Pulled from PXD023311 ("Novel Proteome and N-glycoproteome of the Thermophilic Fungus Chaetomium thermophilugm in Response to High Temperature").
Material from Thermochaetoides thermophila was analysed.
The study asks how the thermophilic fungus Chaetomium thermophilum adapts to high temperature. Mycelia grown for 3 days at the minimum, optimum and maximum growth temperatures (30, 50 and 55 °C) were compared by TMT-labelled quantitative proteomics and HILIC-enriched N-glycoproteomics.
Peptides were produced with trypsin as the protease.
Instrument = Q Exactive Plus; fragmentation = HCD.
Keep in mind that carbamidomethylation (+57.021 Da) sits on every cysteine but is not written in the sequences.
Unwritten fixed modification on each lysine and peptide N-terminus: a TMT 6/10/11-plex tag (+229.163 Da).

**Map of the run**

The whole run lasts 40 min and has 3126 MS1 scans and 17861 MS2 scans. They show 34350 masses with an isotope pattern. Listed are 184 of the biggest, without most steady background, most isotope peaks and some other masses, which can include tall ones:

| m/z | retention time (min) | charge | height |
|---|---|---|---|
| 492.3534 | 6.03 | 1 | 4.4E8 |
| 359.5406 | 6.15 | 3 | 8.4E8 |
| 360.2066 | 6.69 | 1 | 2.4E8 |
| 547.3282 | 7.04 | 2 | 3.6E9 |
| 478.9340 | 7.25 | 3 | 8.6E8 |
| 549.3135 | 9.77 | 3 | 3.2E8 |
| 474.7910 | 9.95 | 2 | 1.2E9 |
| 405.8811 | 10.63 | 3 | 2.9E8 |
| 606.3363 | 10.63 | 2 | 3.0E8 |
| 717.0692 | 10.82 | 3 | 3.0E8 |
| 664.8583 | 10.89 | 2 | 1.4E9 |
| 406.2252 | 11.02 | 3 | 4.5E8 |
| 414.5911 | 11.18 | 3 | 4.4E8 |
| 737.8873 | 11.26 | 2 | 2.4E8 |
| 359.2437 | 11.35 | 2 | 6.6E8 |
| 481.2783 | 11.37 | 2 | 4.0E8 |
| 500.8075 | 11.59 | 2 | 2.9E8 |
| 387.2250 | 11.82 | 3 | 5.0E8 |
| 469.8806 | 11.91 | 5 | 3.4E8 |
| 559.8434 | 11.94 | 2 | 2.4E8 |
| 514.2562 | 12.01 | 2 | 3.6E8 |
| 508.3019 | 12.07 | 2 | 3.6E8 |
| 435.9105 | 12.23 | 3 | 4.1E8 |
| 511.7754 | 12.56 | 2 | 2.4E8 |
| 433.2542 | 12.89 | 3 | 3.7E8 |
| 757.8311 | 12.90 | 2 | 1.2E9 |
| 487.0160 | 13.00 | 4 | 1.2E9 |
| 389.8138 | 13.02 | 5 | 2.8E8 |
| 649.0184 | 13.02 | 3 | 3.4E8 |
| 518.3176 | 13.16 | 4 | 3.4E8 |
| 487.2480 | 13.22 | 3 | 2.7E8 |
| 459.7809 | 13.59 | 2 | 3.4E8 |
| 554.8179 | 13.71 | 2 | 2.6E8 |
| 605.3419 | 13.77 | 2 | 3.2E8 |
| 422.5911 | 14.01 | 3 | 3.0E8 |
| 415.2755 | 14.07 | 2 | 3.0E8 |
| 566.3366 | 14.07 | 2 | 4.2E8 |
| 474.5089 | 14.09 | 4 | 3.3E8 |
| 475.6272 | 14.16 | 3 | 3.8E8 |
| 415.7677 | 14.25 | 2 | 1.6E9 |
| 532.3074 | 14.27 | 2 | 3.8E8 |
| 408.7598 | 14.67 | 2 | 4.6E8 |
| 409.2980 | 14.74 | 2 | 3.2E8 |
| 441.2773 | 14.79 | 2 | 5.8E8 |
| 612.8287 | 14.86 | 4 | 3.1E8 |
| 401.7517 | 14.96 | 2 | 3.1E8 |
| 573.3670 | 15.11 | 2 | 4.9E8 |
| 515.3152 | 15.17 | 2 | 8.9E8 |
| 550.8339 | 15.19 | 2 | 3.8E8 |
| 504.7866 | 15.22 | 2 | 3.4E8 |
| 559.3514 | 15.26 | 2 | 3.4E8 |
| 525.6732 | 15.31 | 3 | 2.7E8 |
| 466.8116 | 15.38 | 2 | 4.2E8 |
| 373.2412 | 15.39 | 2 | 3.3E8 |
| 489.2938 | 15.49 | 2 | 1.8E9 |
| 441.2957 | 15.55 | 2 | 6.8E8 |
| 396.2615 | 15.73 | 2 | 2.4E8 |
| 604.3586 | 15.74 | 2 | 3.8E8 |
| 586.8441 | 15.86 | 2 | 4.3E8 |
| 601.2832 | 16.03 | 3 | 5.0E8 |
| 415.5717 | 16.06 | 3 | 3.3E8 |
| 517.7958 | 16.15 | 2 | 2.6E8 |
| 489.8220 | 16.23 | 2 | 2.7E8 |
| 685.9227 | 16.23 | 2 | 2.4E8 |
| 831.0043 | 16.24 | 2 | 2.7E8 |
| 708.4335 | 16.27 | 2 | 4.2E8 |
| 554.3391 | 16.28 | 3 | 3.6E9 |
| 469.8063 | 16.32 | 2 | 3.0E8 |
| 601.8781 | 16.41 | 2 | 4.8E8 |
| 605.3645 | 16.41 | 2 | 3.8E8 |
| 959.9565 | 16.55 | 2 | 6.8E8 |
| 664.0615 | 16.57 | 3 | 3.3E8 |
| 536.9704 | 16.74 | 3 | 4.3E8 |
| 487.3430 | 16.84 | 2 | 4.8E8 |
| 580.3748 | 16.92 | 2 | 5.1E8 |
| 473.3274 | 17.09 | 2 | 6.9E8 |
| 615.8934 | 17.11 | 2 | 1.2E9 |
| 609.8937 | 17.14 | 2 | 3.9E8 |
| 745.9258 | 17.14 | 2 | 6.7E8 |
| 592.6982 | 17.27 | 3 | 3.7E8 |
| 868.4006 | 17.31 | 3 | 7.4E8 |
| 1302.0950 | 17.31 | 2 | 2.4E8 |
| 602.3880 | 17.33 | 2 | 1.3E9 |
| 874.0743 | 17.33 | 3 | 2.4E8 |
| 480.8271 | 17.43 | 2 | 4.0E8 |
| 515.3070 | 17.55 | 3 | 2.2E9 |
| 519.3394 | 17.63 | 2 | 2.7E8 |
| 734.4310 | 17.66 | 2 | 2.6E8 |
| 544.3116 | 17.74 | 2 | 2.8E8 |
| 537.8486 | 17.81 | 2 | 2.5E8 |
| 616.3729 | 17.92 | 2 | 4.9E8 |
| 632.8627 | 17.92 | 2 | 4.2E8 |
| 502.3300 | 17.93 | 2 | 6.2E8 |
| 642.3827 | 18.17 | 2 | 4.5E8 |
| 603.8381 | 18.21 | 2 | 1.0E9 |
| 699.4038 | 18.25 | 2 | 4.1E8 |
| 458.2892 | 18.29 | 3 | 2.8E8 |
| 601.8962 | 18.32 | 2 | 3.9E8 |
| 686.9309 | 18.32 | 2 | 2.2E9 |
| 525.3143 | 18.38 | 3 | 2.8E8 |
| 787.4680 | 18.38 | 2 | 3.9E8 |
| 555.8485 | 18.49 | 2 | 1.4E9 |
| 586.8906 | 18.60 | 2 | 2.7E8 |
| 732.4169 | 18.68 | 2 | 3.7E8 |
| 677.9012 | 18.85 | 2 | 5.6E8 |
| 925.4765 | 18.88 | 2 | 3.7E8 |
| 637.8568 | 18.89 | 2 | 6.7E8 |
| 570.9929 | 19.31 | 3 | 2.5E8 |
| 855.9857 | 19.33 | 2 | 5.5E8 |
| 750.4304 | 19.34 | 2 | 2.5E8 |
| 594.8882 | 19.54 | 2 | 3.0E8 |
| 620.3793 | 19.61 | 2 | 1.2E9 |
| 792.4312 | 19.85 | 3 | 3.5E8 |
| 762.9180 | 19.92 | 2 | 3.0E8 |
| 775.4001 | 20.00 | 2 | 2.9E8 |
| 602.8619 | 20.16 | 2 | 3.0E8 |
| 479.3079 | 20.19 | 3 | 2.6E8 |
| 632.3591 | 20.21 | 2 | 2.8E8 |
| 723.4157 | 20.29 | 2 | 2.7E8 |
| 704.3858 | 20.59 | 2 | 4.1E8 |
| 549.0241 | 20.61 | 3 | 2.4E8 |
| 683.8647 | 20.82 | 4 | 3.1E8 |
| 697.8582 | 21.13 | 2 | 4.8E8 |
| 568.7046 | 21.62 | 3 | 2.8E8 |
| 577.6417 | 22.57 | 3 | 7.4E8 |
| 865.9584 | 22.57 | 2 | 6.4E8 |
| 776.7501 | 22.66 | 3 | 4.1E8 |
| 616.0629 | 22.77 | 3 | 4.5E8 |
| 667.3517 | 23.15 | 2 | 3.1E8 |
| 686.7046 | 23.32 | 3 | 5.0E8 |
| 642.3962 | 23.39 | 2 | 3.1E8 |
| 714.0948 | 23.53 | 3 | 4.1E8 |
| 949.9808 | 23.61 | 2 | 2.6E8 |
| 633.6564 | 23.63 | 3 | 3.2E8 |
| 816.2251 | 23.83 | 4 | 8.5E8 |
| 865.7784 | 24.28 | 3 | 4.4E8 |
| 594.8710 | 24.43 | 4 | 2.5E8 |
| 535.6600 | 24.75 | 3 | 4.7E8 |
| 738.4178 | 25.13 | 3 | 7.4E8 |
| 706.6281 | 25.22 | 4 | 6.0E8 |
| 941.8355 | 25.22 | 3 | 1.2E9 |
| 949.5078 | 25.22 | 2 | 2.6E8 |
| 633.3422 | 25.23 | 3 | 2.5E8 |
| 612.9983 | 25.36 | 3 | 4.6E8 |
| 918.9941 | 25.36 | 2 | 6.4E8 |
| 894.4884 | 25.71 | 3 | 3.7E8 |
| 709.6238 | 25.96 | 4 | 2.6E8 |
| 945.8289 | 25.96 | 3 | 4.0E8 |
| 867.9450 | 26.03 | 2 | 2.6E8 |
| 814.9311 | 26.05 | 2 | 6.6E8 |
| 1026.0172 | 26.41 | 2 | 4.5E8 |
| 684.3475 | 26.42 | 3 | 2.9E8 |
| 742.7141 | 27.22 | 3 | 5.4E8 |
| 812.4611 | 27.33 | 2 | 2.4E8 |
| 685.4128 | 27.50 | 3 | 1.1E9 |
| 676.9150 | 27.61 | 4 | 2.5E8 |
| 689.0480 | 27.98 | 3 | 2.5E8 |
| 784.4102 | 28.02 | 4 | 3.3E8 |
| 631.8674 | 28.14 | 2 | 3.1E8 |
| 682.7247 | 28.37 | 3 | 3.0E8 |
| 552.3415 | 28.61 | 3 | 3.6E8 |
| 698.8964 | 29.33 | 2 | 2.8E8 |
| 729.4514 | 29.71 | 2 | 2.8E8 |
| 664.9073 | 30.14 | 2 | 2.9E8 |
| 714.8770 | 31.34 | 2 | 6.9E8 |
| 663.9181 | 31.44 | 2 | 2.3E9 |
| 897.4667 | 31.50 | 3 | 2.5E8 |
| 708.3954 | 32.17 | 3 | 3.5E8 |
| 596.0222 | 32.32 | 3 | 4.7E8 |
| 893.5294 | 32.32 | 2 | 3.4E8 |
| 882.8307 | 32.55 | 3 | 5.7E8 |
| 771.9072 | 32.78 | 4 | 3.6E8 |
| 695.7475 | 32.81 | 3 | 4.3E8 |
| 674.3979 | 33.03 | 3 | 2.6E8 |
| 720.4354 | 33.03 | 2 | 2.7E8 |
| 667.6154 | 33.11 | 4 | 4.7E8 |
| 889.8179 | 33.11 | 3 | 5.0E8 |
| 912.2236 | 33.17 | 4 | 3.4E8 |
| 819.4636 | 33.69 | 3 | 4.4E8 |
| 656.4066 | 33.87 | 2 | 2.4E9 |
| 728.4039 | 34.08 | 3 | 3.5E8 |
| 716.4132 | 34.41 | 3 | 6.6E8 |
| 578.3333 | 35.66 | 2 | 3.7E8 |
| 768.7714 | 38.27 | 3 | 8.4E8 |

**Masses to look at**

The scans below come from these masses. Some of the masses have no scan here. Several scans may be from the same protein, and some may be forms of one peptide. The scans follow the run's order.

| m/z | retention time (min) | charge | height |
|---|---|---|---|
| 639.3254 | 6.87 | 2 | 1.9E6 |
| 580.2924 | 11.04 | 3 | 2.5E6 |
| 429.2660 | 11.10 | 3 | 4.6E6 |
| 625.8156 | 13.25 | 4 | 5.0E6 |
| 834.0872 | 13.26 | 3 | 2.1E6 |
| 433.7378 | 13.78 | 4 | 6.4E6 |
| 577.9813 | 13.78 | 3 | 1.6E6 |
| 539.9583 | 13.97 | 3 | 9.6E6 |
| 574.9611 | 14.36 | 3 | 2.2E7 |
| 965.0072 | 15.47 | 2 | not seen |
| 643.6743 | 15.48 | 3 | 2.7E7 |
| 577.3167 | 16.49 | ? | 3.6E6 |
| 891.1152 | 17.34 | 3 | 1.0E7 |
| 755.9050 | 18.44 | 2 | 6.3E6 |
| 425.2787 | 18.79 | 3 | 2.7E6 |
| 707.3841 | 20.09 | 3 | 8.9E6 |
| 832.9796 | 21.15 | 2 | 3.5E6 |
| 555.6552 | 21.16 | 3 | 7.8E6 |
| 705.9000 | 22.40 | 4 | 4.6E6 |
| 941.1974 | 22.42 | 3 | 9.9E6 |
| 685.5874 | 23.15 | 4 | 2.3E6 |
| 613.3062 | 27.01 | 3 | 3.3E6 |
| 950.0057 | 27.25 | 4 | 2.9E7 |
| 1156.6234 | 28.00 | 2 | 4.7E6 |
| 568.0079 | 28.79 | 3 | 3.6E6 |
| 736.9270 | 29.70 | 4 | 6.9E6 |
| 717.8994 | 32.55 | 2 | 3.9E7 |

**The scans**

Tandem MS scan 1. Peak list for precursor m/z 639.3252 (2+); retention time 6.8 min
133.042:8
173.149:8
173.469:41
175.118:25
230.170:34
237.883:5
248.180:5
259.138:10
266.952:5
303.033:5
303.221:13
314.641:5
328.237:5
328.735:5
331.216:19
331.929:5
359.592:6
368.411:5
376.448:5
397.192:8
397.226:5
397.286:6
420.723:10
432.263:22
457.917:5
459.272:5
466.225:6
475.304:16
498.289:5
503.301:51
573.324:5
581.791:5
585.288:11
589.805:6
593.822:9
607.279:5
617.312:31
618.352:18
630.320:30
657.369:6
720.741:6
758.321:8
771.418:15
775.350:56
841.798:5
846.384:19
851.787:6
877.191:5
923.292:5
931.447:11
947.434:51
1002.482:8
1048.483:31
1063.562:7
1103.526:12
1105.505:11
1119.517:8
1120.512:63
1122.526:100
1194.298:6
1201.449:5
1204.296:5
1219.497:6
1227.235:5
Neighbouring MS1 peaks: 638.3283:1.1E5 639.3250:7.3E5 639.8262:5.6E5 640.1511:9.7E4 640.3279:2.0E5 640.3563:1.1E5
Proposed peptide: TTAPGNCATR, very strong, 99%
Matched peaks: 133.042 = imm. C(cam) | 175.118 = y1 | 230.170 = cleaved tag | 259.138 = y2-NH3 | 303.221 = a1 | 331.216 = b1 | 432.263 = b2 | 475.304 = a3 | 503.301 = b3 | 630.320 = precursor-H2O^2 | 657.369 = b5 | 758.321 = y7-NH3 | 771.418 = b6 | 775.350 = y7 | 846.384 = y8 | 931.447 = b7 | 947.434 = y9 | 1002.482 = b8 | 1103.526 = b9

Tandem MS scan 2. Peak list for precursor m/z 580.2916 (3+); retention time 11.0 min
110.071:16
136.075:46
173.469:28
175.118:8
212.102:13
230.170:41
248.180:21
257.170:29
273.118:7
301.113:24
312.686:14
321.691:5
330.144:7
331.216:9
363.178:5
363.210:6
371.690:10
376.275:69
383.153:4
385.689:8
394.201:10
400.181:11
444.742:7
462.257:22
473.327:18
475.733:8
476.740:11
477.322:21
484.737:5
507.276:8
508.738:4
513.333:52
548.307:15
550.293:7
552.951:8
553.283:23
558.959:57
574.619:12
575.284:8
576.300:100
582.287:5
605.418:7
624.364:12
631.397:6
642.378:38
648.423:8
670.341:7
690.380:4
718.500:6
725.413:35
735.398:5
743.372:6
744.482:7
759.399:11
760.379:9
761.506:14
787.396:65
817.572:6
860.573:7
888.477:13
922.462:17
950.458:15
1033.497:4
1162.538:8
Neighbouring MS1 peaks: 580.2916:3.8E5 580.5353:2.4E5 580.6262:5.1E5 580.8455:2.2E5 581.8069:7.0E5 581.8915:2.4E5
Proposed peptide: TMNPNYM(ox)EHK, very strong, 99%
Matched peaks: 110.071 = imm. H | 136.075 = imm. Y | 212.102 = int. NP | 230.170 = cleaved tag | 257.170 = y2^2 | 312.686 = y3-H2O^2 | 321.691 = y3^2 | 331.216 = b1 | 376.275 = y1 | 444.742 = y5-CH4SO^2 | 462.257 = b2 | 476.740 = y5^2 | 513.333 = y2 | 548.307 = a3 | 558.959 = precursor-CH4SO^3 | 574.619 = precursor-NH3^3 | 576.300 = b3 | 582.287 = y7^2 | 624.364 = y3-H2O | 642.378 = y3 | 725.413 = y4-CH4SO | 759.399 = a5 | 787.396 = b5 | 888.477 = y5-CH4SO | 922.462 = a6 | 950.458 = b6 | 1033.497 = b7-CH4SO | 1162.538 = b8-CH4SO

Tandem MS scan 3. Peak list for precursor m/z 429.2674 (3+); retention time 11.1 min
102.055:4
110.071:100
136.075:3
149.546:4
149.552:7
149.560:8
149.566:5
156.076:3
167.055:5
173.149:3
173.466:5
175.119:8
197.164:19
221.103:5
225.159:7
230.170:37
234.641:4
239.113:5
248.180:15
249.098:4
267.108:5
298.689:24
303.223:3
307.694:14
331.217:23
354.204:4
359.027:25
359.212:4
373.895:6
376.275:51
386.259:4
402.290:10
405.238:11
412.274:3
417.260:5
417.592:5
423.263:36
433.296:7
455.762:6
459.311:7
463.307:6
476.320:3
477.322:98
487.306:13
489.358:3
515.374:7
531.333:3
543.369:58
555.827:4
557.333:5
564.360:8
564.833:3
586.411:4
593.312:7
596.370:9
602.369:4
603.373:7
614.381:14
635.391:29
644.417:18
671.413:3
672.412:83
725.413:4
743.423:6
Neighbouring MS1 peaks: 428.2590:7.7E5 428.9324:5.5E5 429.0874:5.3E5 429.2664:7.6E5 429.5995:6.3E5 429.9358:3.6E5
Proposed peptide: TVLEHTK, very strong, 98%
Matched peaks: 102.055 = imm. E | 110.071 = imm. H | 221.103 = int. HT-H2O | 230.170 = cleaved tag | 239.113 = int. HT | 249.098 = int. EH-H2O | 267.108 = int. EH | 298.689 = y3-H2O^2 | 303.223 = a1 | 307.694 = y3^2 | 331.217 = b1 | 376.275 = y1 | 402.290 = a2 | 405.238 = b5^2 | 412.274 = b2-H2O | 423.263 = precursor-H2O^3 | 455.762 = b6^2 | 459.311 = y2-H2O | 477.322 = y2 | 515.374 = a3 | 543.369 = b3 | 596.370 = y3-H2O | 614.381 = y3 | 644.417 = a4 | 672.412 = b4 | 725.413 = y4-H2O | 743.423 = y4

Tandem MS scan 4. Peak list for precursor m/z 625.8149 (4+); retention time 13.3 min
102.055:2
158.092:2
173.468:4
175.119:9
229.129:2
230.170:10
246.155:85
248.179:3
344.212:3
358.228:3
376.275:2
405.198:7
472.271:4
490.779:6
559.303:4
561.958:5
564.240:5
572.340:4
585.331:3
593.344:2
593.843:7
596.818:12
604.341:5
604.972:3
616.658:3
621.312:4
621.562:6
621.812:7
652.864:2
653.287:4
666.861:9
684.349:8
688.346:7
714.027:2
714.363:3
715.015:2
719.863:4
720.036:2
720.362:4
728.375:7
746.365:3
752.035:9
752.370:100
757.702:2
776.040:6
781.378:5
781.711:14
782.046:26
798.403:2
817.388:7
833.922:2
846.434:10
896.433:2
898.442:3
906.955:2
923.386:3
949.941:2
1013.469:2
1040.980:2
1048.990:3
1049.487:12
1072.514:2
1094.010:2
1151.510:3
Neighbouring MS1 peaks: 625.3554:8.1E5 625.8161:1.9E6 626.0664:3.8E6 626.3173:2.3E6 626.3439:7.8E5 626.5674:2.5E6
Proposed peptide: QNSEEASKPFDRYEDAR, very strong, 99%
Matched peaks: 102.055 = imm. E | 158.092 = y1-NH3 | 175.119 = y1 | 229.129 = y2-NH3 | 230.170 = cleaved tag | 246.155 = y2 | 358.228 = b1 | 405.198 = y6^2 | 472.271 = b2 | 559.303 = b3 | 561.958 = y12^3 | 564.240 = int. DRYE | 604.972 = y13^3 | 616.658 = b12^3 | 621.312 = precursor-H2O^4 | 621.562 = precursor-NH3^4 | 621.812 = precursor-NH3^4 iso1 | 653.287 = y5 | 666.861 = b8^2 | 688.346 = b4 | 714.027 = b14^3 | 714.363 = b14^3 iso1 | 715.015 = y16^3 | 752.370 = b15^3 | 798.403 = y11-NH3^2 | 817.388 = b5 | 833.922 = y12-NH3^2 | 846.434 = b11^2 | 898.442 = y13-NH3^2 | 906.955 = y13^2 | 1151.510 = y9-NH3

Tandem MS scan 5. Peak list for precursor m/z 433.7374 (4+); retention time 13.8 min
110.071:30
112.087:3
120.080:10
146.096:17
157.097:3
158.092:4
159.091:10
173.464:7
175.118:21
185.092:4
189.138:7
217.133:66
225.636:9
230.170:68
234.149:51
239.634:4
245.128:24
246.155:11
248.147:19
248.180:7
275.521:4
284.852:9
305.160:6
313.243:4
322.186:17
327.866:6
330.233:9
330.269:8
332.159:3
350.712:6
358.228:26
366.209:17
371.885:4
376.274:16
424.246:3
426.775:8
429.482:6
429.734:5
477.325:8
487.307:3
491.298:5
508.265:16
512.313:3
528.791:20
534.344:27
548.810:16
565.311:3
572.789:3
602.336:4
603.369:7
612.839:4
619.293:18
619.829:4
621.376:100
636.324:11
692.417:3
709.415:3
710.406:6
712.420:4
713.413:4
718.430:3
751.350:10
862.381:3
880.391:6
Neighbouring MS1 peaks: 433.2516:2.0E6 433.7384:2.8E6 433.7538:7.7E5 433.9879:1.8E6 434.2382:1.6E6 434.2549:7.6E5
Proposed peptide: QHKEDQWFR, very strong, 99%
Matched peaks: 110.071 = imm. H | 112.087 = imm. R-NH3 | 120.080 = imm. F | 158.092 = y1-NH3 | 159.091 = imm. W | 175.118 = y1 | 230.170 = cleaved tag | 239.634 = b2-NH3^2 | 248.147 = b2^2 | 284.852 = b3^3 | 305.160 = y2-NH3 | 322.186 = y2 | 327.866 = b4^3 | 330.233 = a1 | 358.228 = b1 | 366.209 = b5^3 | 426.775 = b3^2 | 429.482 = precursor-NH3^4 | 429.734 = precursor-NH3^4 iso1 | 491.298 = b4^2 | 508.265 = y3 | 548.810 = b5^2 | 602.336 = int. KED | 612.839 = b6^2 | 619.293 = y4-NH3 | 636.324 = y4 | 751.350 = y5 | 862.381 = y6-H2O | 880.391 = y6

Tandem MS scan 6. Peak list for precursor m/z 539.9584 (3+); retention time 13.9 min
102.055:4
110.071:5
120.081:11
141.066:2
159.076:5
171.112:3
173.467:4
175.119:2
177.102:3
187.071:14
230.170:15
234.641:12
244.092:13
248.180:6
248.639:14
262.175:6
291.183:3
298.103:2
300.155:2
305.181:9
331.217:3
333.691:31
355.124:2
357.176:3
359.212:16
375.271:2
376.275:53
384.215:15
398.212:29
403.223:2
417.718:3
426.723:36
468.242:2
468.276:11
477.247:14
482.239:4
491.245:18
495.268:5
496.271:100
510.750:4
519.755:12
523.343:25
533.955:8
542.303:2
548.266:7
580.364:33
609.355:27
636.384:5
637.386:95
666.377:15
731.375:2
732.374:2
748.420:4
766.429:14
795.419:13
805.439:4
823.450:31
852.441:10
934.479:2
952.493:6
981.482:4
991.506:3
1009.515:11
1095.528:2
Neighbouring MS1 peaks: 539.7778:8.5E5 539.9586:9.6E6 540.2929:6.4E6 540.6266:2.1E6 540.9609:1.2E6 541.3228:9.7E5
Proposed peptide: EHLGEGEGGFK, very strong, 99%
Matched peaks: 102.055 = imm. E | 110.071 = imm. H | 120.081 = imm. F | 159.076 = int. GE-CO | 171.112 = int. LG | 187.071 = int. GE | 230.170 = cleaved tag | 244.092 = int. GEG | 248.639 = b2^2 | 262.175 = y2^2 | 300.155 = int. LGE | 305.181 = b3^2 | 331.217 = a1 | 333.691 = b4^2 | 357.176 = int. LGEG | 359.212 = b1 | 376.275 = y1 | 398.212 = b5^2 | 403.223 = y6-H2O^2 | 417.718 = b6-H2O^2 | 426.723 = b6^2 | 468.276 = a2 | 482.239 = b7-H2O^2 | 491.245 = b7^2 | 496.271 = b2 | 510.750 = b8-H2O^2 | 519.755 = b8^2 | 523.343 = y2 | 533.955 = precursor-H2O^3 | 548.266 = b9^2 | 580.364 = y3 | 609.355 = b3 | 637.386 = y4 | 666.377 = b4 | 748.420 = y5-H2O | 766.429 = y5 | 795.419 = b5 | 805.439 = y6-H2O | 823.450 = y6 | 852.441 = b6 | 934.479 = y7-H2O | 952.493 = y7 | 981.482 = b7 | 991.506 = y8-H2O | 1009.515 = y8 | 1095.528 = b9

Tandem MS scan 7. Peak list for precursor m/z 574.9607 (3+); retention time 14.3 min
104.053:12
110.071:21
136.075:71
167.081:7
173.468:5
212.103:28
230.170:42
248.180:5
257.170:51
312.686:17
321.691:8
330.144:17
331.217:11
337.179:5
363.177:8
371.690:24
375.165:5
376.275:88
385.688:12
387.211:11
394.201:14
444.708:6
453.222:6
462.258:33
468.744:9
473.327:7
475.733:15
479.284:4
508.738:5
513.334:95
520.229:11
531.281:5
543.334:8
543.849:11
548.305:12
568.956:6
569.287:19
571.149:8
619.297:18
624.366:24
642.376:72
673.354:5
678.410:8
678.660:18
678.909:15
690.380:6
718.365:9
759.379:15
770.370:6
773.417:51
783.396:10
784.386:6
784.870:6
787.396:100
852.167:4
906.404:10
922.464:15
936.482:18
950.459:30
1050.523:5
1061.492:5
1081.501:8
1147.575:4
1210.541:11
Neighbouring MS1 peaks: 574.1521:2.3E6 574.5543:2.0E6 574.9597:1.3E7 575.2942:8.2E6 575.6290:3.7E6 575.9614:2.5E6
Compared with scan 2, the neutral mass is about 15.99 Da lighter. Recurring here: that scan's b2, b5, b6, y1, y2, y2^2, y3 and y3^2. Moved by the same mass, divided by the ion's charge: that scan's y5^2 to 468.744.
Proposed peptide: TMNPNYMEHK, very strong, 99%
Matched peaks: 104.053 = imm. M | 110.071 = imm. H | 136.075 = imm. Y | 212.103 = int. NP | 230.170 = cleaved tag | 257.170 = y2^2 | 312.686 = y3-H2O^2 | 321.691 = y3^2 | 331.217 = b1 | 375.165 = int. PNY | 376.275 = y1 | 387.211 = y4^2 | 462.258 = b2 | 468.744 = y5^2 | 513.334 = y2 | 548.305 = a3 | 568.956 = precursor-H2O^3 | 569.287 = precursor-NH3^3 | 624.366 = y3-H2O | 642.376 = y3 | 673.354 = b4 | 770.370 = b5-NH3 | 773.417 = y4 | 787.396 = b5 | 922.464 = a6 | 936.482 = y5 | 950.459 = b6 | 1050.523 = y6 | 1081.501 = b7 | 1147.575 = y7 | 1210.541 = b8

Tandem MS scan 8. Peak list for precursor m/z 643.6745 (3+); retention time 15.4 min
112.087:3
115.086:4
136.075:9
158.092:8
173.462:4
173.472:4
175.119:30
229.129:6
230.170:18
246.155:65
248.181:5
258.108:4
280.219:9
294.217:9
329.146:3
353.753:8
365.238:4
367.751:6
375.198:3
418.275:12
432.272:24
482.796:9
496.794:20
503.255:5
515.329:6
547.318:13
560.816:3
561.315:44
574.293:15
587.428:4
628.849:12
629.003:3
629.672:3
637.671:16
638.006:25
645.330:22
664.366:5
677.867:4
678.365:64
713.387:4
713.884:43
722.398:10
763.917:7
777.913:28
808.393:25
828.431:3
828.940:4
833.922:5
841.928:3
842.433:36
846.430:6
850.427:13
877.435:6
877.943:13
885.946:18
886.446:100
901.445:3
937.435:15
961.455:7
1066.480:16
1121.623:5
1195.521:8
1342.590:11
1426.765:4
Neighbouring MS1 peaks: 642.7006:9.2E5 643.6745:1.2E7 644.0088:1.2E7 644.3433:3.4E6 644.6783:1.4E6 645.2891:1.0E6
Proposed peptide: KFEEEYAAQEAR, very strong, 99%
Matched peaks: 112.087 = imm. R-NH3 | 136.075 = imm. Y | 158.092 = y1-NH3 | 175.119 = y1 | 229.129 = y2-NH3 | 230.170 = cleaved tag | 246.155 = y2 | 258.108 = int. QE | 294.217 = b1^2 | 329.146 = int. AQE | 367.751 = b2^2 | 375.198 = y3 | 432.272 = b3^2 | 496.794 = b4^2 | 503.255 = y4 | 561.315 = b5^2 | 574.293 = y5 | 587.428 = b1 | 637.671 = precursor-H2O^3 | 638.006 = precursor-H2O^3 iso1 | 645.330 = y6 | 678.365 = b7^2 | 713.884 = b8^2 | 777.913 = b9^2 | 808.393 = y7 | 833.922 = b10-NH3^2 | 842.433 = b10^2 | 937.435 = y8 | 1066.480 = y9 | 1121.623 = b5 | 1195.521 = y10 | 1342.590 = y11 | 1426.765 = b8

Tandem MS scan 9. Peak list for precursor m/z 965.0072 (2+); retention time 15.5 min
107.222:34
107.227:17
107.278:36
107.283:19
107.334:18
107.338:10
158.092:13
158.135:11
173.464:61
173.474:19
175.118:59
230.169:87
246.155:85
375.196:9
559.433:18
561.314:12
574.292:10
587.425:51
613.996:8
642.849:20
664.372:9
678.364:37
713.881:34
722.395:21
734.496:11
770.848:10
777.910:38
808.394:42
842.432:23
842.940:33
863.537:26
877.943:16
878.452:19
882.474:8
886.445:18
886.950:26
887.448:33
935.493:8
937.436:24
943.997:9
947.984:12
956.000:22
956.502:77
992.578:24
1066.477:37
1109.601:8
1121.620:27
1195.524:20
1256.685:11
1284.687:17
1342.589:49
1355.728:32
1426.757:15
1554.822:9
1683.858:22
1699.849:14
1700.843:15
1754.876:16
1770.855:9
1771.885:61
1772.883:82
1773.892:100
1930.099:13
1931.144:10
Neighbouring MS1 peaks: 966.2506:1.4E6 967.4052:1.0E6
The same neutral mass as scan 8, at another charge and at about the same time. Shared peaks include scan 8's y2, y3, y5, y7, y8, y9, y10 and y11.
Proposed peptide: KFEEEYAAQEAR, very strong, 99%
Matched peaks: 158.092 = y1-NH3 | 175.118 = y1 | 230.169 = cleaved tag | 246.155 = y2 | 375.196 = y3 | 559.433 = a1 | 574.292 = y5 | 587.425 = b1 | 642.849 = b6^2 | 678.364 = b7^2 | 713.881 = b8^2 | 734.496 = b2 | 777.910 = b9^2 | 808.394 = y7 | 842.432 = b10^2 | 842.940 = b10^2 iso1 | 863.537 = b3 | 877.943 = b11^2 | 878.452 = b11^2 iso1 | 937.436 = y8 | 956.000 = precursor-H2O^2 | 956.502 = precursor-NH3^2 | 992.578 = b4 | 1066.477 = y9 | 1121.620 = b5 | 1195.524 = y10 | 1256.685 = a6 | 1284.687 = b6 | 1342.589 = y11 | 1355.728 = b7 | 1426.757 = b8 | 1554.822 = b9 | 1683.858 = b10

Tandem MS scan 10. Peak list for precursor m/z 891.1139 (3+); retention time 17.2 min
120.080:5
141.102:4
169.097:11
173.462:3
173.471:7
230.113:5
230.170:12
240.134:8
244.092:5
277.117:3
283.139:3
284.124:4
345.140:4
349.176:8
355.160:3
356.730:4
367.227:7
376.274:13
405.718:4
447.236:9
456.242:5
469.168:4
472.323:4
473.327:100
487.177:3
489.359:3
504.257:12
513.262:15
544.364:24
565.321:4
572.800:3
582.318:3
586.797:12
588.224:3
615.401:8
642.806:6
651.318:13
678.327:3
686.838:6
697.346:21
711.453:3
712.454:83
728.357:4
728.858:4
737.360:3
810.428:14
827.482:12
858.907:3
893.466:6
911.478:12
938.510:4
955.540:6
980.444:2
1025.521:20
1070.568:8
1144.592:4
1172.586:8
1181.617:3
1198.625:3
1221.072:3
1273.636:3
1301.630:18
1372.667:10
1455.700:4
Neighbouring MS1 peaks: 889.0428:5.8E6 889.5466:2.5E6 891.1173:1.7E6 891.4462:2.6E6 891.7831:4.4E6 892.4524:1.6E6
Proposed peptide: HGGTDLTNFEATQDQDPAAPK, very strong, 99%
Matched peaks: 120.080 = imm. F | 141.102 = int. PA-CO | 169.097 = int. PA | 230.113 = int. TQ | 230.170 = cleaved tag | 240.134 = int. PAA | 244.092 = int. QD | 277.117 = int. FE | 284.124 = int. DPA | 345.140 = int. TQD | 349.176 = b5^2 | 355.160 = int. DPAA | 356.730 = y5^2 | 367.227 = b1 | 376.274 = y1 | 405.718 = b6^2 | 447.236 = b7-H2O^2 | 456.242 = b7^2 | 473.327 = y2 | 487.177 = int. QDQD | 504.257 = b8-H2O^2 | 513.262 = b8^2 | 544.364 = y3 | 582.318 = b4 | 586.797 = b9^2 | 615.401 = y4 | 642.806 = b10-NH3^2 | 651.318 = b10^2 | 678.327 = b11-NH3^2 | 686.838 = b11^2 | 697.346 = b5 | 712.454 = y5 | 728.357 = b12-H2O^2 | 728.858 = b12-H2O^2 iso1 | 737.360 = b12^2 | 810.428 = b6 | 827.482 = y6 | 858.907 = b14^2 | 893.466 = b7-H2O | 911.478 = b7 | 938.510 = y7-NH3 | 955.540 = y7 | 980.444 = b16^2 | 1025.521 = b8 | 1070.568 = y8 | 1144.592 = a9 | 1172.586 = b9 | 1198.625 = y9 | 1273.636 = a10 | 1301.630 = b10 | 1372.667 = b11 | 1455.700 = b12-H2O

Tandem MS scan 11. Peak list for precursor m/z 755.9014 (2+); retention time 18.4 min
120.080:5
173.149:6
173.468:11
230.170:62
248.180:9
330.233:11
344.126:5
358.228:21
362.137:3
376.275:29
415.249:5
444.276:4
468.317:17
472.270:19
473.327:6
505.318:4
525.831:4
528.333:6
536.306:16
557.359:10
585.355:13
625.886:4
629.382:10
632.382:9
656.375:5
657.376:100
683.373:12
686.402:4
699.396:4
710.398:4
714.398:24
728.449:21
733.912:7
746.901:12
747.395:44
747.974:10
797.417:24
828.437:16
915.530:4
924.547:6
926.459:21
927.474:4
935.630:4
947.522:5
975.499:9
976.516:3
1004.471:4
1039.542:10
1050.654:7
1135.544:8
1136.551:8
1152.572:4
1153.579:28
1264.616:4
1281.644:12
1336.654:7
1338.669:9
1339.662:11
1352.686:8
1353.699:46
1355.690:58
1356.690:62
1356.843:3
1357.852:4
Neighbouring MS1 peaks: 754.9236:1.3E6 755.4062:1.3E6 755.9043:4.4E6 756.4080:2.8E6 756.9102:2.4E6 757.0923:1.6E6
Proposed peptide: QNLENFCK, strong, 90%
Matched peaks: 120.080 = imm. F | 230.170 = cleaved tag | 330.233 = a1 | 358.228 = b1 | 376.275 = y1 | 444.276 = a2 | 472.270 = b2 | 536.306 = y2 | 557.359 = a3 | 585.355 = b3 | 683.373 = y3 | 686.402 = a4 | 714.398 = b4 | 746.901 = precursor-H2O^2 | 747.395 = precursor-NH3^2 | 797.417 = y4 | 828.437 = b5 | 926.459 = y5 | 975.499 = b6 | 1039.542 = y6 | 1135.544 = b7 | 1136.551 = y7-NH3 | 1153.579 = y7

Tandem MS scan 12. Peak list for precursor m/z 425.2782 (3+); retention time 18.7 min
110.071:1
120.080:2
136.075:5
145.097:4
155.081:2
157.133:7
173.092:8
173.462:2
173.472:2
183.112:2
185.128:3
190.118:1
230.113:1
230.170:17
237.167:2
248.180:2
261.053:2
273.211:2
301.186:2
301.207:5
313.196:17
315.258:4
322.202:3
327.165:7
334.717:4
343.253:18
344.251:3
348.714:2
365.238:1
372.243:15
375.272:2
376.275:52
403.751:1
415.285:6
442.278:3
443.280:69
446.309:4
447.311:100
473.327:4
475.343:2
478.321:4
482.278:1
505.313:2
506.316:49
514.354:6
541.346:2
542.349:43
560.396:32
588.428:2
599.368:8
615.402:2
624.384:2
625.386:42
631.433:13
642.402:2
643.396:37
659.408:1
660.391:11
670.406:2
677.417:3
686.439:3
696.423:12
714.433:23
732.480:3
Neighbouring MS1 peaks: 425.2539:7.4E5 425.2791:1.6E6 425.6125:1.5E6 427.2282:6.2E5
Proposed peptide: AAAVTALAK, very strong, 99%
Matched peaks: 145.097 = int. TA-CO | 155.081 = int. TA-H2O | 157.133 = int. AL-CO | 173.092 = int. TA | 185.128 = int. AL | 230.170 = cleaved tag | 273.211 = a1 | 301.207 = b1 | 344.251 = a2 | 372.243 = b2 | 376.275 = y1 | 415.285 = a3 | 443.280 = b3 | 447.311 = y2 | 514.354 = a4 | 542.349 = b4 | 560.396 = y3 | 615.402 = a5 | 625.386 = b5-H2O | 631.433 = y4 | 643.396 = b5 | 686.439 = a6 | 696.423 = b6-H2O | 714.433 = b6 | 732.480 = y5

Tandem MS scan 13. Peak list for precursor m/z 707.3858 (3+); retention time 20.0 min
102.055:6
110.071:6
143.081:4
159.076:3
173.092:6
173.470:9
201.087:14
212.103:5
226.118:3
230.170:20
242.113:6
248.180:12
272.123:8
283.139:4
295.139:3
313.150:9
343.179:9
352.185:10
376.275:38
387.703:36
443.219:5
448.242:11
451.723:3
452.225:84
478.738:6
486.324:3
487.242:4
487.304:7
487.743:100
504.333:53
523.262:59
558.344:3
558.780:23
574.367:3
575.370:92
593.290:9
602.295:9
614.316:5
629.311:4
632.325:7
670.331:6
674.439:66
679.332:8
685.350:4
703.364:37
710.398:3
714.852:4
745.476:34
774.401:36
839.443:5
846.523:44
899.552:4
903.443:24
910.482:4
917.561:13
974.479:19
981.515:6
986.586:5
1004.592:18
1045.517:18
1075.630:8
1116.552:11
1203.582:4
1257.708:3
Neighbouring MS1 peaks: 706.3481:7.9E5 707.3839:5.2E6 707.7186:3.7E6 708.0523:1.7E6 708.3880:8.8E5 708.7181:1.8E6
Proposed peptide: M(ox)APSAAEAAASATAVAQK, very strong, 99%
Matched peaks: 102.055 = imm. E | 143.081 = int. AA | 159.076 = int. SA | 173.092 = int. AT | 201.087 = int. AE | 230.170 = cleaved tag | 272.123 = int. AAE | 376.275 = y1 | 448.242 = b2 | 486.324 = y2-H2O | 487.304 = y2-NH3 | 504.333 = y2 | 558.344 = y3-NH3 | 575.370 = y3 | 614.316 = b4-H2O | 632.325 = b4 | 674.439 = y4 | 685.350 = b5-H2O | 703.364 = b5 | 710.398 = b6-CH4SO | 745.476 = y5 | 774.401 = b6 | 839.443 = b7-CH4SO | 846.523 = y6 | 899.552 = y7-H2O | 903.443 = b7 | 910.482 = b8-CH4SO | 917.561 = y7 | 974.479 = b8 | 981.515 = b9-CH4SO | 986.586 = y8-H2O | 1004.592 = y8 | 1045.517 = b9 | 1075.630 = y9 | 1116.552 = b10 | 1203.582 = b11

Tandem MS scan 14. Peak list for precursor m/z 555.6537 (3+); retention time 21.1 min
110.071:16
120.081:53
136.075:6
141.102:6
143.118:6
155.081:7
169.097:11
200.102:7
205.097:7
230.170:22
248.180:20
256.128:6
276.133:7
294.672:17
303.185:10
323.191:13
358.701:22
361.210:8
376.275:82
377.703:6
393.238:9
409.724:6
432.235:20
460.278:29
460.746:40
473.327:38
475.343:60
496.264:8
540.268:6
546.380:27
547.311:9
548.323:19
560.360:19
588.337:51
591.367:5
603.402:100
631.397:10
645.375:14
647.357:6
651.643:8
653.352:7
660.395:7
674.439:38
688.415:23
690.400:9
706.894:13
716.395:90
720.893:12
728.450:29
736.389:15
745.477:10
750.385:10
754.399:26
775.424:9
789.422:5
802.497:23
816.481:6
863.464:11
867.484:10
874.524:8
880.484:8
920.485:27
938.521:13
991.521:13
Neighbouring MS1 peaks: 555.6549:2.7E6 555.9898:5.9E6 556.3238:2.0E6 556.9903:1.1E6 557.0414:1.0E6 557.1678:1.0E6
Proposed peptide: MVQQFGAAGAVK, very strong, 99%
Matched peaks: 120.081 = imm. F | 200.102 = int. GAA | 205.097 = int. FG | 230.170 = cleaved tag | 276.133 = int. QF | 361.210 = b1 | 376.275 = y1 | 393.238 = y7-NH3^2 | 460.278 = b2 | 475.343 = y2 | 546.380 = y3 | 588.337 = b3 | 603.402 = y4 | 674.439 = y5 | 716.395 = b4 | 728.450 = y6-NH3 | 745.477 = y6 | 802.497 = y7 | 863.464 = b5 | 920.485 = b6 | 991.521 = b7

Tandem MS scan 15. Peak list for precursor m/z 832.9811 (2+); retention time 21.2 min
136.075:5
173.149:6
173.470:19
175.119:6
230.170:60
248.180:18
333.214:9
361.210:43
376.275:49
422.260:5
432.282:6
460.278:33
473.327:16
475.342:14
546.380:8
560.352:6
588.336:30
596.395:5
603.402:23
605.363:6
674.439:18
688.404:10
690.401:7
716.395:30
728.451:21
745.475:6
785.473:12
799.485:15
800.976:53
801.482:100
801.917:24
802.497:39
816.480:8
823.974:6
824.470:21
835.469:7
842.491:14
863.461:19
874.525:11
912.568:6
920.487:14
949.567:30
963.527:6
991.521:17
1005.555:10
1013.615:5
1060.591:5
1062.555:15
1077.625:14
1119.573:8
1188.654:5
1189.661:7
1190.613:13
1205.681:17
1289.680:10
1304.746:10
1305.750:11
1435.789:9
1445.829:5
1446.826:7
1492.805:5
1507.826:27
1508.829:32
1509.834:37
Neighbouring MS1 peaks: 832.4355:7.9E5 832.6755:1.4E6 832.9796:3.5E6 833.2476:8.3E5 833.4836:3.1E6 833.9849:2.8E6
The same neutral mass as scan 14, at another charge and at about the same time. Recurring here: scan 14's b7, y1, y2, y3, y4, y5, y6 and y7.
Proposed peptide: MVQQFGAAGAVK, very strong, 99%
Matched peaks: 230.170 = cleaved tag | 333.214 = a1 | 361.210 = b1 | 376.275 = y1 | 432.282 = a2 | 460.278 = b2 | 475.342 = y2 | 546.380 = y3 | 588.336 = b3 | 603.402 = y4 | 674.439 = y5 | 688.404 = a4 | 716.395 = b4 | 728.451 = y6-NH3 | 745.475 = y6 | 785.473 = y7-NH3 | 802.497 = y7 | 823.974 = precursor-H2O^2 | 824.470 = precursor-NH3^2 | 835.469 = a5 | 863.461 = b5 | 920.487 = b6 | 949.567 = y8 | 963.527 = a7 | 991.521 = b7 | 1060.591 = y9-NH3 | 1062.555 = b8 | 1077.625 = y9 | 1119.573 = b9 | 1188.654 = y10-NH3 | 1189.661 = y10-NH3 iso1 | 1190.613 = b10 | 1205.681 = y10 | 1289.680 = b11 | 1304.746 = y11 | 1305.750 = y11 iso1

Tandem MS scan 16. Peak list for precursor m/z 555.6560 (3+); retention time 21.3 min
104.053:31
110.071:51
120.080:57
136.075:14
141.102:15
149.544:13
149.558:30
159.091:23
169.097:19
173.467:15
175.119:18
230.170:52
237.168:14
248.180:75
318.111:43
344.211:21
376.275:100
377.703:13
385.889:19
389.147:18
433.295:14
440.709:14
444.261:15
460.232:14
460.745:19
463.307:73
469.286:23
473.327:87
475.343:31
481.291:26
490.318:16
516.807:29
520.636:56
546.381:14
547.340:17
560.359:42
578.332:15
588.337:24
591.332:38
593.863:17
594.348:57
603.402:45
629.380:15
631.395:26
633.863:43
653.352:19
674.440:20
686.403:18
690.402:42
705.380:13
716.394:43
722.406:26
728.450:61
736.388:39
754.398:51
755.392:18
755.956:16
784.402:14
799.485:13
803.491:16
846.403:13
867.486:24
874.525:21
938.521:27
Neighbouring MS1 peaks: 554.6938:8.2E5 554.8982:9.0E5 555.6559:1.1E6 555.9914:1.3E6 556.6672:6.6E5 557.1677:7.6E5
The same neutral mass as scan 15, in a different charge state and at about the same time. Shared peaks include that scan's b3, b4, y1, y2, y3, y4 and y5.
Proposed peptide: MVQQFGAAGAVK, very strong, 99%
Matched peaks: 104.053 = imm. M | 120.080 = imm. F | 230.170 = cleaved tag | 376.275 = y1 | 475.343 = y2 | 546.381 = y3 | 588.337 = b3 | 603.402 = y4 | 674.440 = y5 | 716.394 = b4 | 728.450 = y6-NH3

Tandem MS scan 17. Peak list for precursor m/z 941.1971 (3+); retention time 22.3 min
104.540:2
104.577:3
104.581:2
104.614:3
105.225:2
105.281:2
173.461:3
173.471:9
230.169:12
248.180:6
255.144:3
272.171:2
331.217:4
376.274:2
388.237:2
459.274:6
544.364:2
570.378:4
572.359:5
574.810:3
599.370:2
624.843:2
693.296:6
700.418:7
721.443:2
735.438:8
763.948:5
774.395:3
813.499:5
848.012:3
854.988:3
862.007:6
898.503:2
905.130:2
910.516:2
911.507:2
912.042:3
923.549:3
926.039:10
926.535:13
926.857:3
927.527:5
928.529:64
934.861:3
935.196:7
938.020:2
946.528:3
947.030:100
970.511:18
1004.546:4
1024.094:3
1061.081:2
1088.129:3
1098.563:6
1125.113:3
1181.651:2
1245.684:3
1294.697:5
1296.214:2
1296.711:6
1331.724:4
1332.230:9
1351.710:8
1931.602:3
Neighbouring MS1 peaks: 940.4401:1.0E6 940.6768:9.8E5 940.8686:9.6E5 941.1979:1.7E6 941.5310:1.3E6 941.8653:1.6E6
Proposed peptide: TGALQLDPSKGPVQPVQITCPR with an M+1 precursor, very strong, 99%
Matched peaks: 230.169 = cleaved tag | 255.144 = y2-NH3 | 272.171 = y2 | 331.217 = b1 | 388.237 = b2 | 459.274 = b3 | 544.364 = a4 | 572.359 = b4 | 599.370 = int. PSKG | 700.418 = b5 | 735.438 = b10^2 | 763.948 = b11^2 | 774.395 = y6 | 813.499 = b6 | 854.988 = y13^2 | 862.007 = b13^2 | 898.503 = y14^2 | 910.516 = b7-H2O | 911.507 = b7-NH3 | 926.039 = b14^2 | 926.535 = b14^2 iso1 | 928.529 = b7 | 934.861 = precursor-H2O^3 | 935.196 = precursor-H2O^3 iso1 | 938.020 = y15-H2O^2 | 947.030 = y15^2 | 970.511 = y8 | 1004.546 = y16^2 | 1024.094 = b16^2 | 1061.081 = y17^2 | 1088.129 = b17^2 | 1098.563 = y9 | 1125.113 = y18^2 | 1181.651 = y19^2 | 1245.684 = y21^2 | 1294.697 = y11 | 1351.710 = y12

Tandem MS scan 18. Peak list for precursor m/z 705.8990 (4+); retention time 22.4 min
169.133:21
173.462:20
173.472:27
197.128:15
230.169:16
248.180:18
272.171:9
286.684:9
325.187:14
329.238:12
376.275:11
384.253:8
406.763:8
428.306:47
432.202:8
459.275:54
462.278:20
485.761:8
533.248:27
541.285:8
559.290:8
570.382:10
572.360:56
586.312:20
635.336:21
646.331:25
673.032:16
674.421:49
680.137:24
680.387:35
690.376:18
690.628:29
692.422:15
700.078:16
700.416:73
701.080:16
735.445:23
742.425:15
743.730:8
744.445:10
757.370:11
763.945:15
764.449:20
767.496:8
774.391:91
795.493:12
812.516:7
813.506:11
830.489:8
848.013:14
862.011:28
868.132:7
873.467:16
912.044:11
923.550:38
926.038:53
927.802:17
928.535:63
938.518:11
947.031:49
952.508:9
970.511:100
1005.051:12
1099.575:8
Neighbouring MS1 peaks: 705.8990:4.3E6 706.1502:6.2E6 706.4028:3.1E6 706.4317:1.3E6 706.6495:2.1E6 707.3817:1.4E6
Proposed peptide: TGALQLDPSKGPVQPVQITCPR, very strong, 99%
Matched peaks: 169.133 = int. PV-CO | 197.128 = int. PV | 230.169 = cleaved tag | 272.171 = y2 | 325.187 = int. PVQ | 432.202 = y3 | 459.275 = b3 | 485.761 = y8^2 | 533.248 = y4 | 572.360 = b4 | 646.331 = y5 | 700.416 = b5 | 735.445 = b10^2 | 757.370 = y6-NH3 | 763.945 = b11^2 | 764.449 = b11^2 iso1 | 774.391 = y6 | 795.493 = b6-H2O | 813.506 = b6 | 862.011 = b13^2 | 873.467 = y7 | 926.038 = b14^2 | 928.535 = b7 | 938.518 = y15-NH3^2 | 947.031 = y15^2 | 952.508 = y8-H2O | 970.511 = y8

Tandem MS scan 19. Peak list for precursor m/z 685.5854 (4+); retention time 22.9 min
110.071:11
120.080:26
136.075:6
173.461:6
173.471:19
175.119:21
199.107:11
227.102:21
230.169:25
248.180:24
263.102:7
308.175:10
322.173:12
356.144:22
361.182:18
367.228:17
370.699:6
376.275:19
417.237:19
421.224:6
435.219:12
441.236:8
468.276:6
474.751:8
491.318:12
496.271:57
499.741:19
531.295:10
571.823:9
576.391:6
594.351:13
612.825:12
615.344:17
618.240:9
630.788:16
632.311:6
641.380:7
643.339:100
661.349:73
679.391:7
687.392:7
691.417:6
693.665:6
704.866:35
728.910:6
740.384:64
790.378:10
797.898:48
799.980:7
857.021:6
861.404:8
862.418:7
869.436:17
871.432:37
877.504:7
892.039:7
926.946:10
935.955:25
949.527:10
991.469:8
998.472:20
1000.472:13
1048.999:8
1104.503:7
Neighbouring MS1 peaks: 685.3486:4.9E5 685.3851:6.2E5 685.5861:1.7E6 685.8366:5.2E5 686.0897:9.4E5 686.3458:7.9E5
Proposed peptide: HEFPEEFDASPYLDKDADR, very strong, 99%
Matched peaks: 110.071 = imm. H | 120.080 = imm. F | 136.075 = imm. Y | 175.119 = y1 | 199.107 = int. PE-CO | 227.102 = int. PE | 230.169 = cleaved tag | 263.102 = int. FD | 322.173 = b3^2 | 356.144 = int. PEE | 361.182 = y3 | 367.228 = b1 | 370.699 = b4^2 | 417.237 = y5^2 | 435.219 = b5^2 | 441.236 = y9^3 | 468.276 = a2 | 474.751 = y6^2 | 496.271 = b2 | 499.741 = b6^2 | 531.295 = y7^2 | 612.825 = y8^2 | 615.344 = a3 | 618.240 = int. PEEFD | 630.788 = b8^2 | 643.339 = b3 | 661.349 = y9^2 | 704.866 = y10^2 | 740.384 = b4 | 797.898 = y12^2 | 862.418 = y13-H2O^2 | 869.436 = b5 | 871.432 = y13^2 | 926.946 = y14-H2O^2 | 935.955 = y14^2 | 991.469 = y15-H2O^2 | 998.472 = b6 | 1000.472 = y15^2 | 1048.999 = y16^2

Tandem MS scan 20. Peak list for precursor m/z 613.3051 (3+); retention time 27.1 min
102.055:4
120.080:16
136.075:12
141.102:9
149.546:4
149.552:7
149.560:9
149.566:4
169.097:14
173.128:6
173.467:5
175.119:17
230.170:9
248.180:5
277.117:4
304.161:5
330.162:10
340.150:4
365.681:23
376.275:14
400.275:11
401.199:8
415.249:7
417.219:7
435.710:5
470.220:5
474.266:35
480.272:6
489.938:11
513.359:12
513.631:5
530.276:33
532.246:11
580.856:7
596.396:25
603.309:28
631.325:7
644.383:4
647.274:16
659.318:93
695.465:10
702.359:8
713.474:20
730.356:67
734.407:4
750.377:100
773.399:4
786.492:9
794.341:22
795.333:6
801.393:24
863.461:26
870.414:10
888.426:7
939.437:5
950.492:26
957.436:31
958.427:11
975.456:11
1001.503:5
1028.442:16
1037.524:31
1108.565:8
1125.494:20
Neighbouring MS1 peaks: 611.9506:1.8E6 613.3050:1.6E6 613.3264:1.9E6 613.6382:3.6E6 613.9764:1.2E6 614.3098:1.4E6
Proposed peptide: GGADEAASSIFEGIER, very strong, 99%
Matched peaks: 102.055 = imm. E | 120.080 = imm. F | 175.119 = y1 | 230.170 = cleaved tag | 277.117 = int. FE | 304.161 = y2 | 415.249 = b3 | 474.266 = y4 | 530.276 = b4 | 603.309 = y5 | 631.325 = a5 | 659.318 = b5 | 702.359 = a6 | 730.356 = b6 | 750.377 = y6 | 773.399 = a7 | 801.393 = b7 | 863.461 = y7 | 870.414 = b8-H2O | 888.426 = b8 | 950.492 = y8 | 975.456 = b9 | 1037.524 = y9 | 1108.565 = y10

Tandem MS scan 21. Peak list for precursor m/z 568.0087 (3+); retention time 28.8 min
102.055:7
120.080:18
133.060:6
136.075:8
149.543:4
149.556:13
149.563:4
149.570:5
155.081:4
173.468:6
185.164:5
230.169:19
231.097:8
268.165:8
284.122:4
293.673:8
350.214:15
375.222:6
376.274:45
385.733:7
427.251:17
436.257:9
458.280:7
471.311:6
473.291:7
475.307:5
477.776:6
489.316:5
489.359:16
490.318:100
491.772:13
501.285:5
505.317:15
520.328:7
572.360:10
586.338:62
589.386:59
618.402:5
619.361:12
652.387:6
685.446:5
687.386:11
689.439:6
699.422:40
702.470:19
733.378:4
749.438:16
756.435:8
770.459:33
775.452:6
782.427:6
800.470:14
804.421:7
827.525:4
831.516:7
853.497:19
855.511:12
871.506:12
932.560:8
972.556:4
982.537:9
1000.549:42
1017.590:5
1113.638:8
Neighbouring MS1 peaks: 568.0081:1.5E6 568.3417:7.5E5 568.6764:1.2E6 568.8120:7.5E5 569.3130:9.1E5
Proposed peptide: DLQLATELVNK, very strong, 99%
Matched peaks: 102.055 = imm. E | 230.169 = cleaved tag | 231.097 = int. TE | 376.274 = y1 | 458.280 = b2 | 473.291 = y2-NH3 | 490.318 = y2 | 572.360 = y3-NH3 | 586.338 = b3 | 589.386 = y3 | 685.446 = y4-NH3 | 699.422 = b4 | 702.470 = y4 | 770.459 = b5 | 831.516 = y5 | 853.497 = b6-H2O | 871.506 = b6 | 932.560 = y6 | 972.556 = a7 | 982.537 = b7-H2O | 1000.549 = b7 | 1113.638 = b8

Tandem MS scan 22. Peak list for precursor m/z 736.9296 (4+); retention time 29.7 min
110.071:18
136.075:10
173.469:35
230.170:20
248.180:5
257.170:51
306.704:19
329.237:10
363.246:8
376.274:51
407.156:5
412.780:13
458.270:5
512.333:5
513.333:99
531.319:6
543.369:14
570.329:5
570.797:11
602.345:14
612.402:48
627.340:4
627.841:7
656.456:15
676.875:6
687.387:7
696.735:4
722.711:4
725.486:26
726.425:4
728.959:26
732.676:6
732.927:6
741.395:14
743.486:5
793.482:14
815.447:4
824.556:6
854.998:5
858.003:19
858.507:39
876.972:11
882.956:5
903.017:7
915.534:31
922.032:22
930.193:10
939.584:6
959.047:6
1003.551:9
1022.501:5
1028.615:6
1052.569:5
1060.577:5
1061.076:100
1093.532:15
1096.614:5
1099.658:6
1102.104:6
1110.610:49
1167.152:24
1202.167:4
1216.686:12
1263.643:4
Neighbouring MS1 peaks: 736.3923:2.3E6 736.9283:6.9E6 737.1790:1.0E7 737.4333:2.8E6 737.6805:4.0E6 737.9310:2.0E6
Proposed peptide: VTLLSDGIAKEEQYDVLVHK, very strong, 99%
Matched peaks: 110.071 = imm. H | 136.075 = imm. Y | 230.170 = cleaved tag | 257.170 = y2^2 | 306.704 = y3^2 | 329.237 = b1 | 363.246 = y4^2 | 376.274 = y1 | 407.156 = int. QYD | 412.780 = y5^2 | 513.333 = y2 | 543.369 = b3 | 612.402 = y3 | 656.456 = b4 | 687.387 = int. AKEE | 725.486 = y4 | 728.959 = b10^2 | 732.676 = precursor-NH3^4 | 732.927 = precursor-NH3^4 iso1 | 743.486 = b5 | 793.482 = b11^2 | 824.556 = y5 | 858.003 = b12^2 | 858.507 = b6 | 915.534 = b7 | 922.032 = b13^2 | 939.584 = y6 | 959.047 = y12^2 | 1028.615 = b8 | 1052.569 = b15-NH3^2 | 1061.076 = b15^2 | 1099.658 = b9 | 1102.104 = b16-NH3^2 | 1110.610 = b16^2 | 1167.152 = b17^2 | 1216.686 = b18^2

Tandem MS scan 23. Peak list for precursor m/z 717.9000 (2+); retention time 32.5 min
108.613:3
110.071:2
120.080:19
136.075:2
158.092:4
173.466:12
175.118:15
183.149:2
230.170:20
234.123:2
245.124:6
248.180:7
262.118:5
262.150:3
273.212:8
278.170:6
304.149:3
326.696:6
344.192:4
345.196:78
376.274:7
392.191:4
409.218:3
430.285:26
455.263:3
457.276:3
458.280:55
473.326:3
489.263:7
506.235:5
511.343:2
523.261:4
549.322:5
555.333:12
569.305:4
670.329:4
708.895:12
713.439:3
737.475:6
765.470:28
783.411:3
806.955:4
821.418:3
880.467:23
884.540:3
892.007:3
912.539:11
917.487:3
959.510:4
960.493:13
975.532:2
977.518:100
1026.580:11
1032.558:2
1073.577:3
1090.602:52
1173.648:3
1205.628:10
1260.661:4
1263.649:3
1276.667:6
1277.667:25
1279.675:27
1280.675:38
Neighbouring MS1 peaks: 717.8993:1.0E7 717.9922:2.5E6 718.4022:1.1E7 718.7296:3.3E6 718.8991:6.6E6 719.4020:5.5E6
Proposed peptide: DLPPLFNFSR, very strong, 99%
Matched peaks: 120.080 = imm. F | 158.092 = y1-NH3 | 175.118 = y1 | 230.170 = cleaved tag | 234.123 = int. FN-CO | 245.124 = y2-NH3 | 262.118 = int. FN | 262.150 = y2 | 345.196 = b1 | 392.191 = y3-NH3 | 409.218 = y3 | 430.285 = a2 | 455.263 = int. PPLF | 458.280 = b2 | 489.263 = y8^2 | 506.235 = y4-NH3 | 523.261 = y4 | 555.333 = b3 | 569.305 = int. PPLFN | 670.329 = y5 | 708.895 = precursor-H2O^2 | 737.475 = a5 | 765.470 = b5 | 783.411 = y6 | 880.467 = y7 | 884.540 = a6 | 912.539 = b6 | 959.510 = y8-H2O | 960.493 = y8-NH3 | 977.518 = y8 | 1026.580 = b7 | 1073.577 = y9-NH3 | 1090.602 = y9 | 1173.648 = b8

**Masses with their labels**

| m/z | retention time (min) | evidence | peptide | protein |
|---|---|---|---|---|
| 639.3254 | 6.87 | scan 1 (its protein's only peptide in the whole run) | TTAPGNCATR | Hypercellular protein hypA-like protein (G0S7H7) (rests on one peptide) |
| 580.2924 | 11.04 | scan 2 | TMNPNYM(ox)EHK | Glycogen synthase kinase 3-like protein (G0SE04) |
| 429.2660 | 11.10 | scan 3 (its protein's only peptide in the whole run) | TVLEHTK | U3 snoRNP protein (G0S387) (rests on one peptide) |
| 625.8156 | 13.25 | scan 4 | QNSEEASKPFDRYEDAR | ubiquitinyl hydrolase 1 (G0SF90) |
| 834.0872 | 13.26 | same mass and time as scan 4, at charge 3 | QNSEEASKPFDRYEDAR | ubiquitinyl hydrolase 1 (G0SF90) |
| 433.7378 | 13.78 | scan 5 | QHKEDQWFR | C2H2-type domain-containing protein (G0SBQ9) |
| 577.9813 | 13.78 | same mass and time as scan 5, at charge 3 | QHKEDQWFR | C2H2-type domain-containing protein (G0SBQ9) |
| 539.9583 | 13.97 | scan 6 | EHLGEGEGGFK | C2H2-type domain-containing protein (G0SBQ9) |
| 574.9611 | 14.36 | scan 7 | TMNPNYMEHK | Glycogen synthase kinase 3-like protein (G0SE04) |
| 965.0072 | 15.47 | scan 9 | KFEEEYAAQEAR | ubiquitinyl hydrolase 1 (G0SF90) |
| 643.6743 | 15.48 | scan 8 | KFEEEYAAQEAR | ubiquitinyl hydrolase 1 (G0SF90) |
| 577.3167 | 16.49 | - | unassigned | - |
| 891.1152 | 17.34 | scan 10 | HGGTDLTNFEATQDQDPAAPK | ubiquitinyl hydrolase 1 (G0SF90) |
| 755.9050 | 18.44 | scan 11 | QNLENFCK | C2H2-type domain-containing protein (G0SBQ9) |
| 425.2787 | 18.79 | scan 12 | AAAVTALAK | Coatomer subunit gamma (G0S125) |
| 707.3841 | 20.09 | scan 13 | M(ox)APSAAEAAASATAVAQK | Coatomer subunit gamma (G0S125) |
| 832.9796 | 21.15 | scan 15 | MVQQFGAAGAVK | Coatomer subunit gamma (G0S125) |
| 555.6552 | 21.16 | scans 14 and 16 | MVQQFGAAGAVK | Coatomer subunit gamma (G0S125) |
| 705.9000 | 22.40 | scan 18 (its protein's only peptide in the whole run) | TGALQLDPSKGPVQPVQITCPR | DUF1996 domain-containing protein (G0S751) (rests on one peptide) |
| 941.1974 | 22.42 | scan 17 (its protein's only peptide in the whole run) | TGALQLDPSKGPVQPVQITCPR with an M+1 precursor | DUF1996 domain-containing protein (G0S751) (rests on one peptide) |
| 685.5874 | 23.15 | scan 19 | HEFPEEFDASPYLDKDADR | ubiquitinyl hydrolase 1 (G0SF90) |
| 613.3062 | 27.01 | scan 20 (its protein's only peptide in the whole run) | GGADEAASSIFEGIER | TATA element modulatory factor 1 TATA binding domain-containing protein (G0S064) (rests on one peptide) |
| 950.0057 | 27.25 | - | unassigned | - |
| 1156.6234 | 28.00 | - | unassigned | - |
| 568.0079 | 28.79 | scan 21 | DLQLATELVNK | C2H2-type domain-containing protein (G0SBQ9) |
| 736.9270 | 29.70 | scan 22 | VTLLSDGIAKEEQYDVLVHK | ubiquitinyl hydrolase 1 (G0SF90) |
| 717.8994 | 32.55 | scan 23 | DLPPLFNFSR | Glycogen synthase kinase 3-like protein (G0SE04) |

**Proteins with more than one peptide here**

- Scans 2, 7 and 23: 2 peptides of Glycogen synthase kinase 3-like protein (CTHT_0061960, G0SE04, Chaetomium thermophilum). These scans cover residues 262-271 and 340-349 of its 394 residues.
- Scans 4, 8, 9, 10, 19 and 22: 5 peptides of ubiquitinyl hydrolase 1 (CTHT_0061210, G0SF90, Chaetomium thermophilum). These scans cover residues 466-484, 597-608, 632-652, 857-873 and 999-1018 of its 1195 residues.
- Scans 5, 6, 11 and 21: 4 peptides of C2H2-type domain-containing protein (CTHT_0054450, G0SBQ9, Chaetomium thermophilum). These scans cover residues 188-196, 300-318 and 423-433 of its 908 residues.
- Scans 12, 13, 14, 15 and 16: 3 peptides of Coatomer subunit gamma (CTHT_0012100, G0S125, Chaetomium thermophilum). These scans cover residues 231-242, 506-514 and 635-652 of its 917 residues.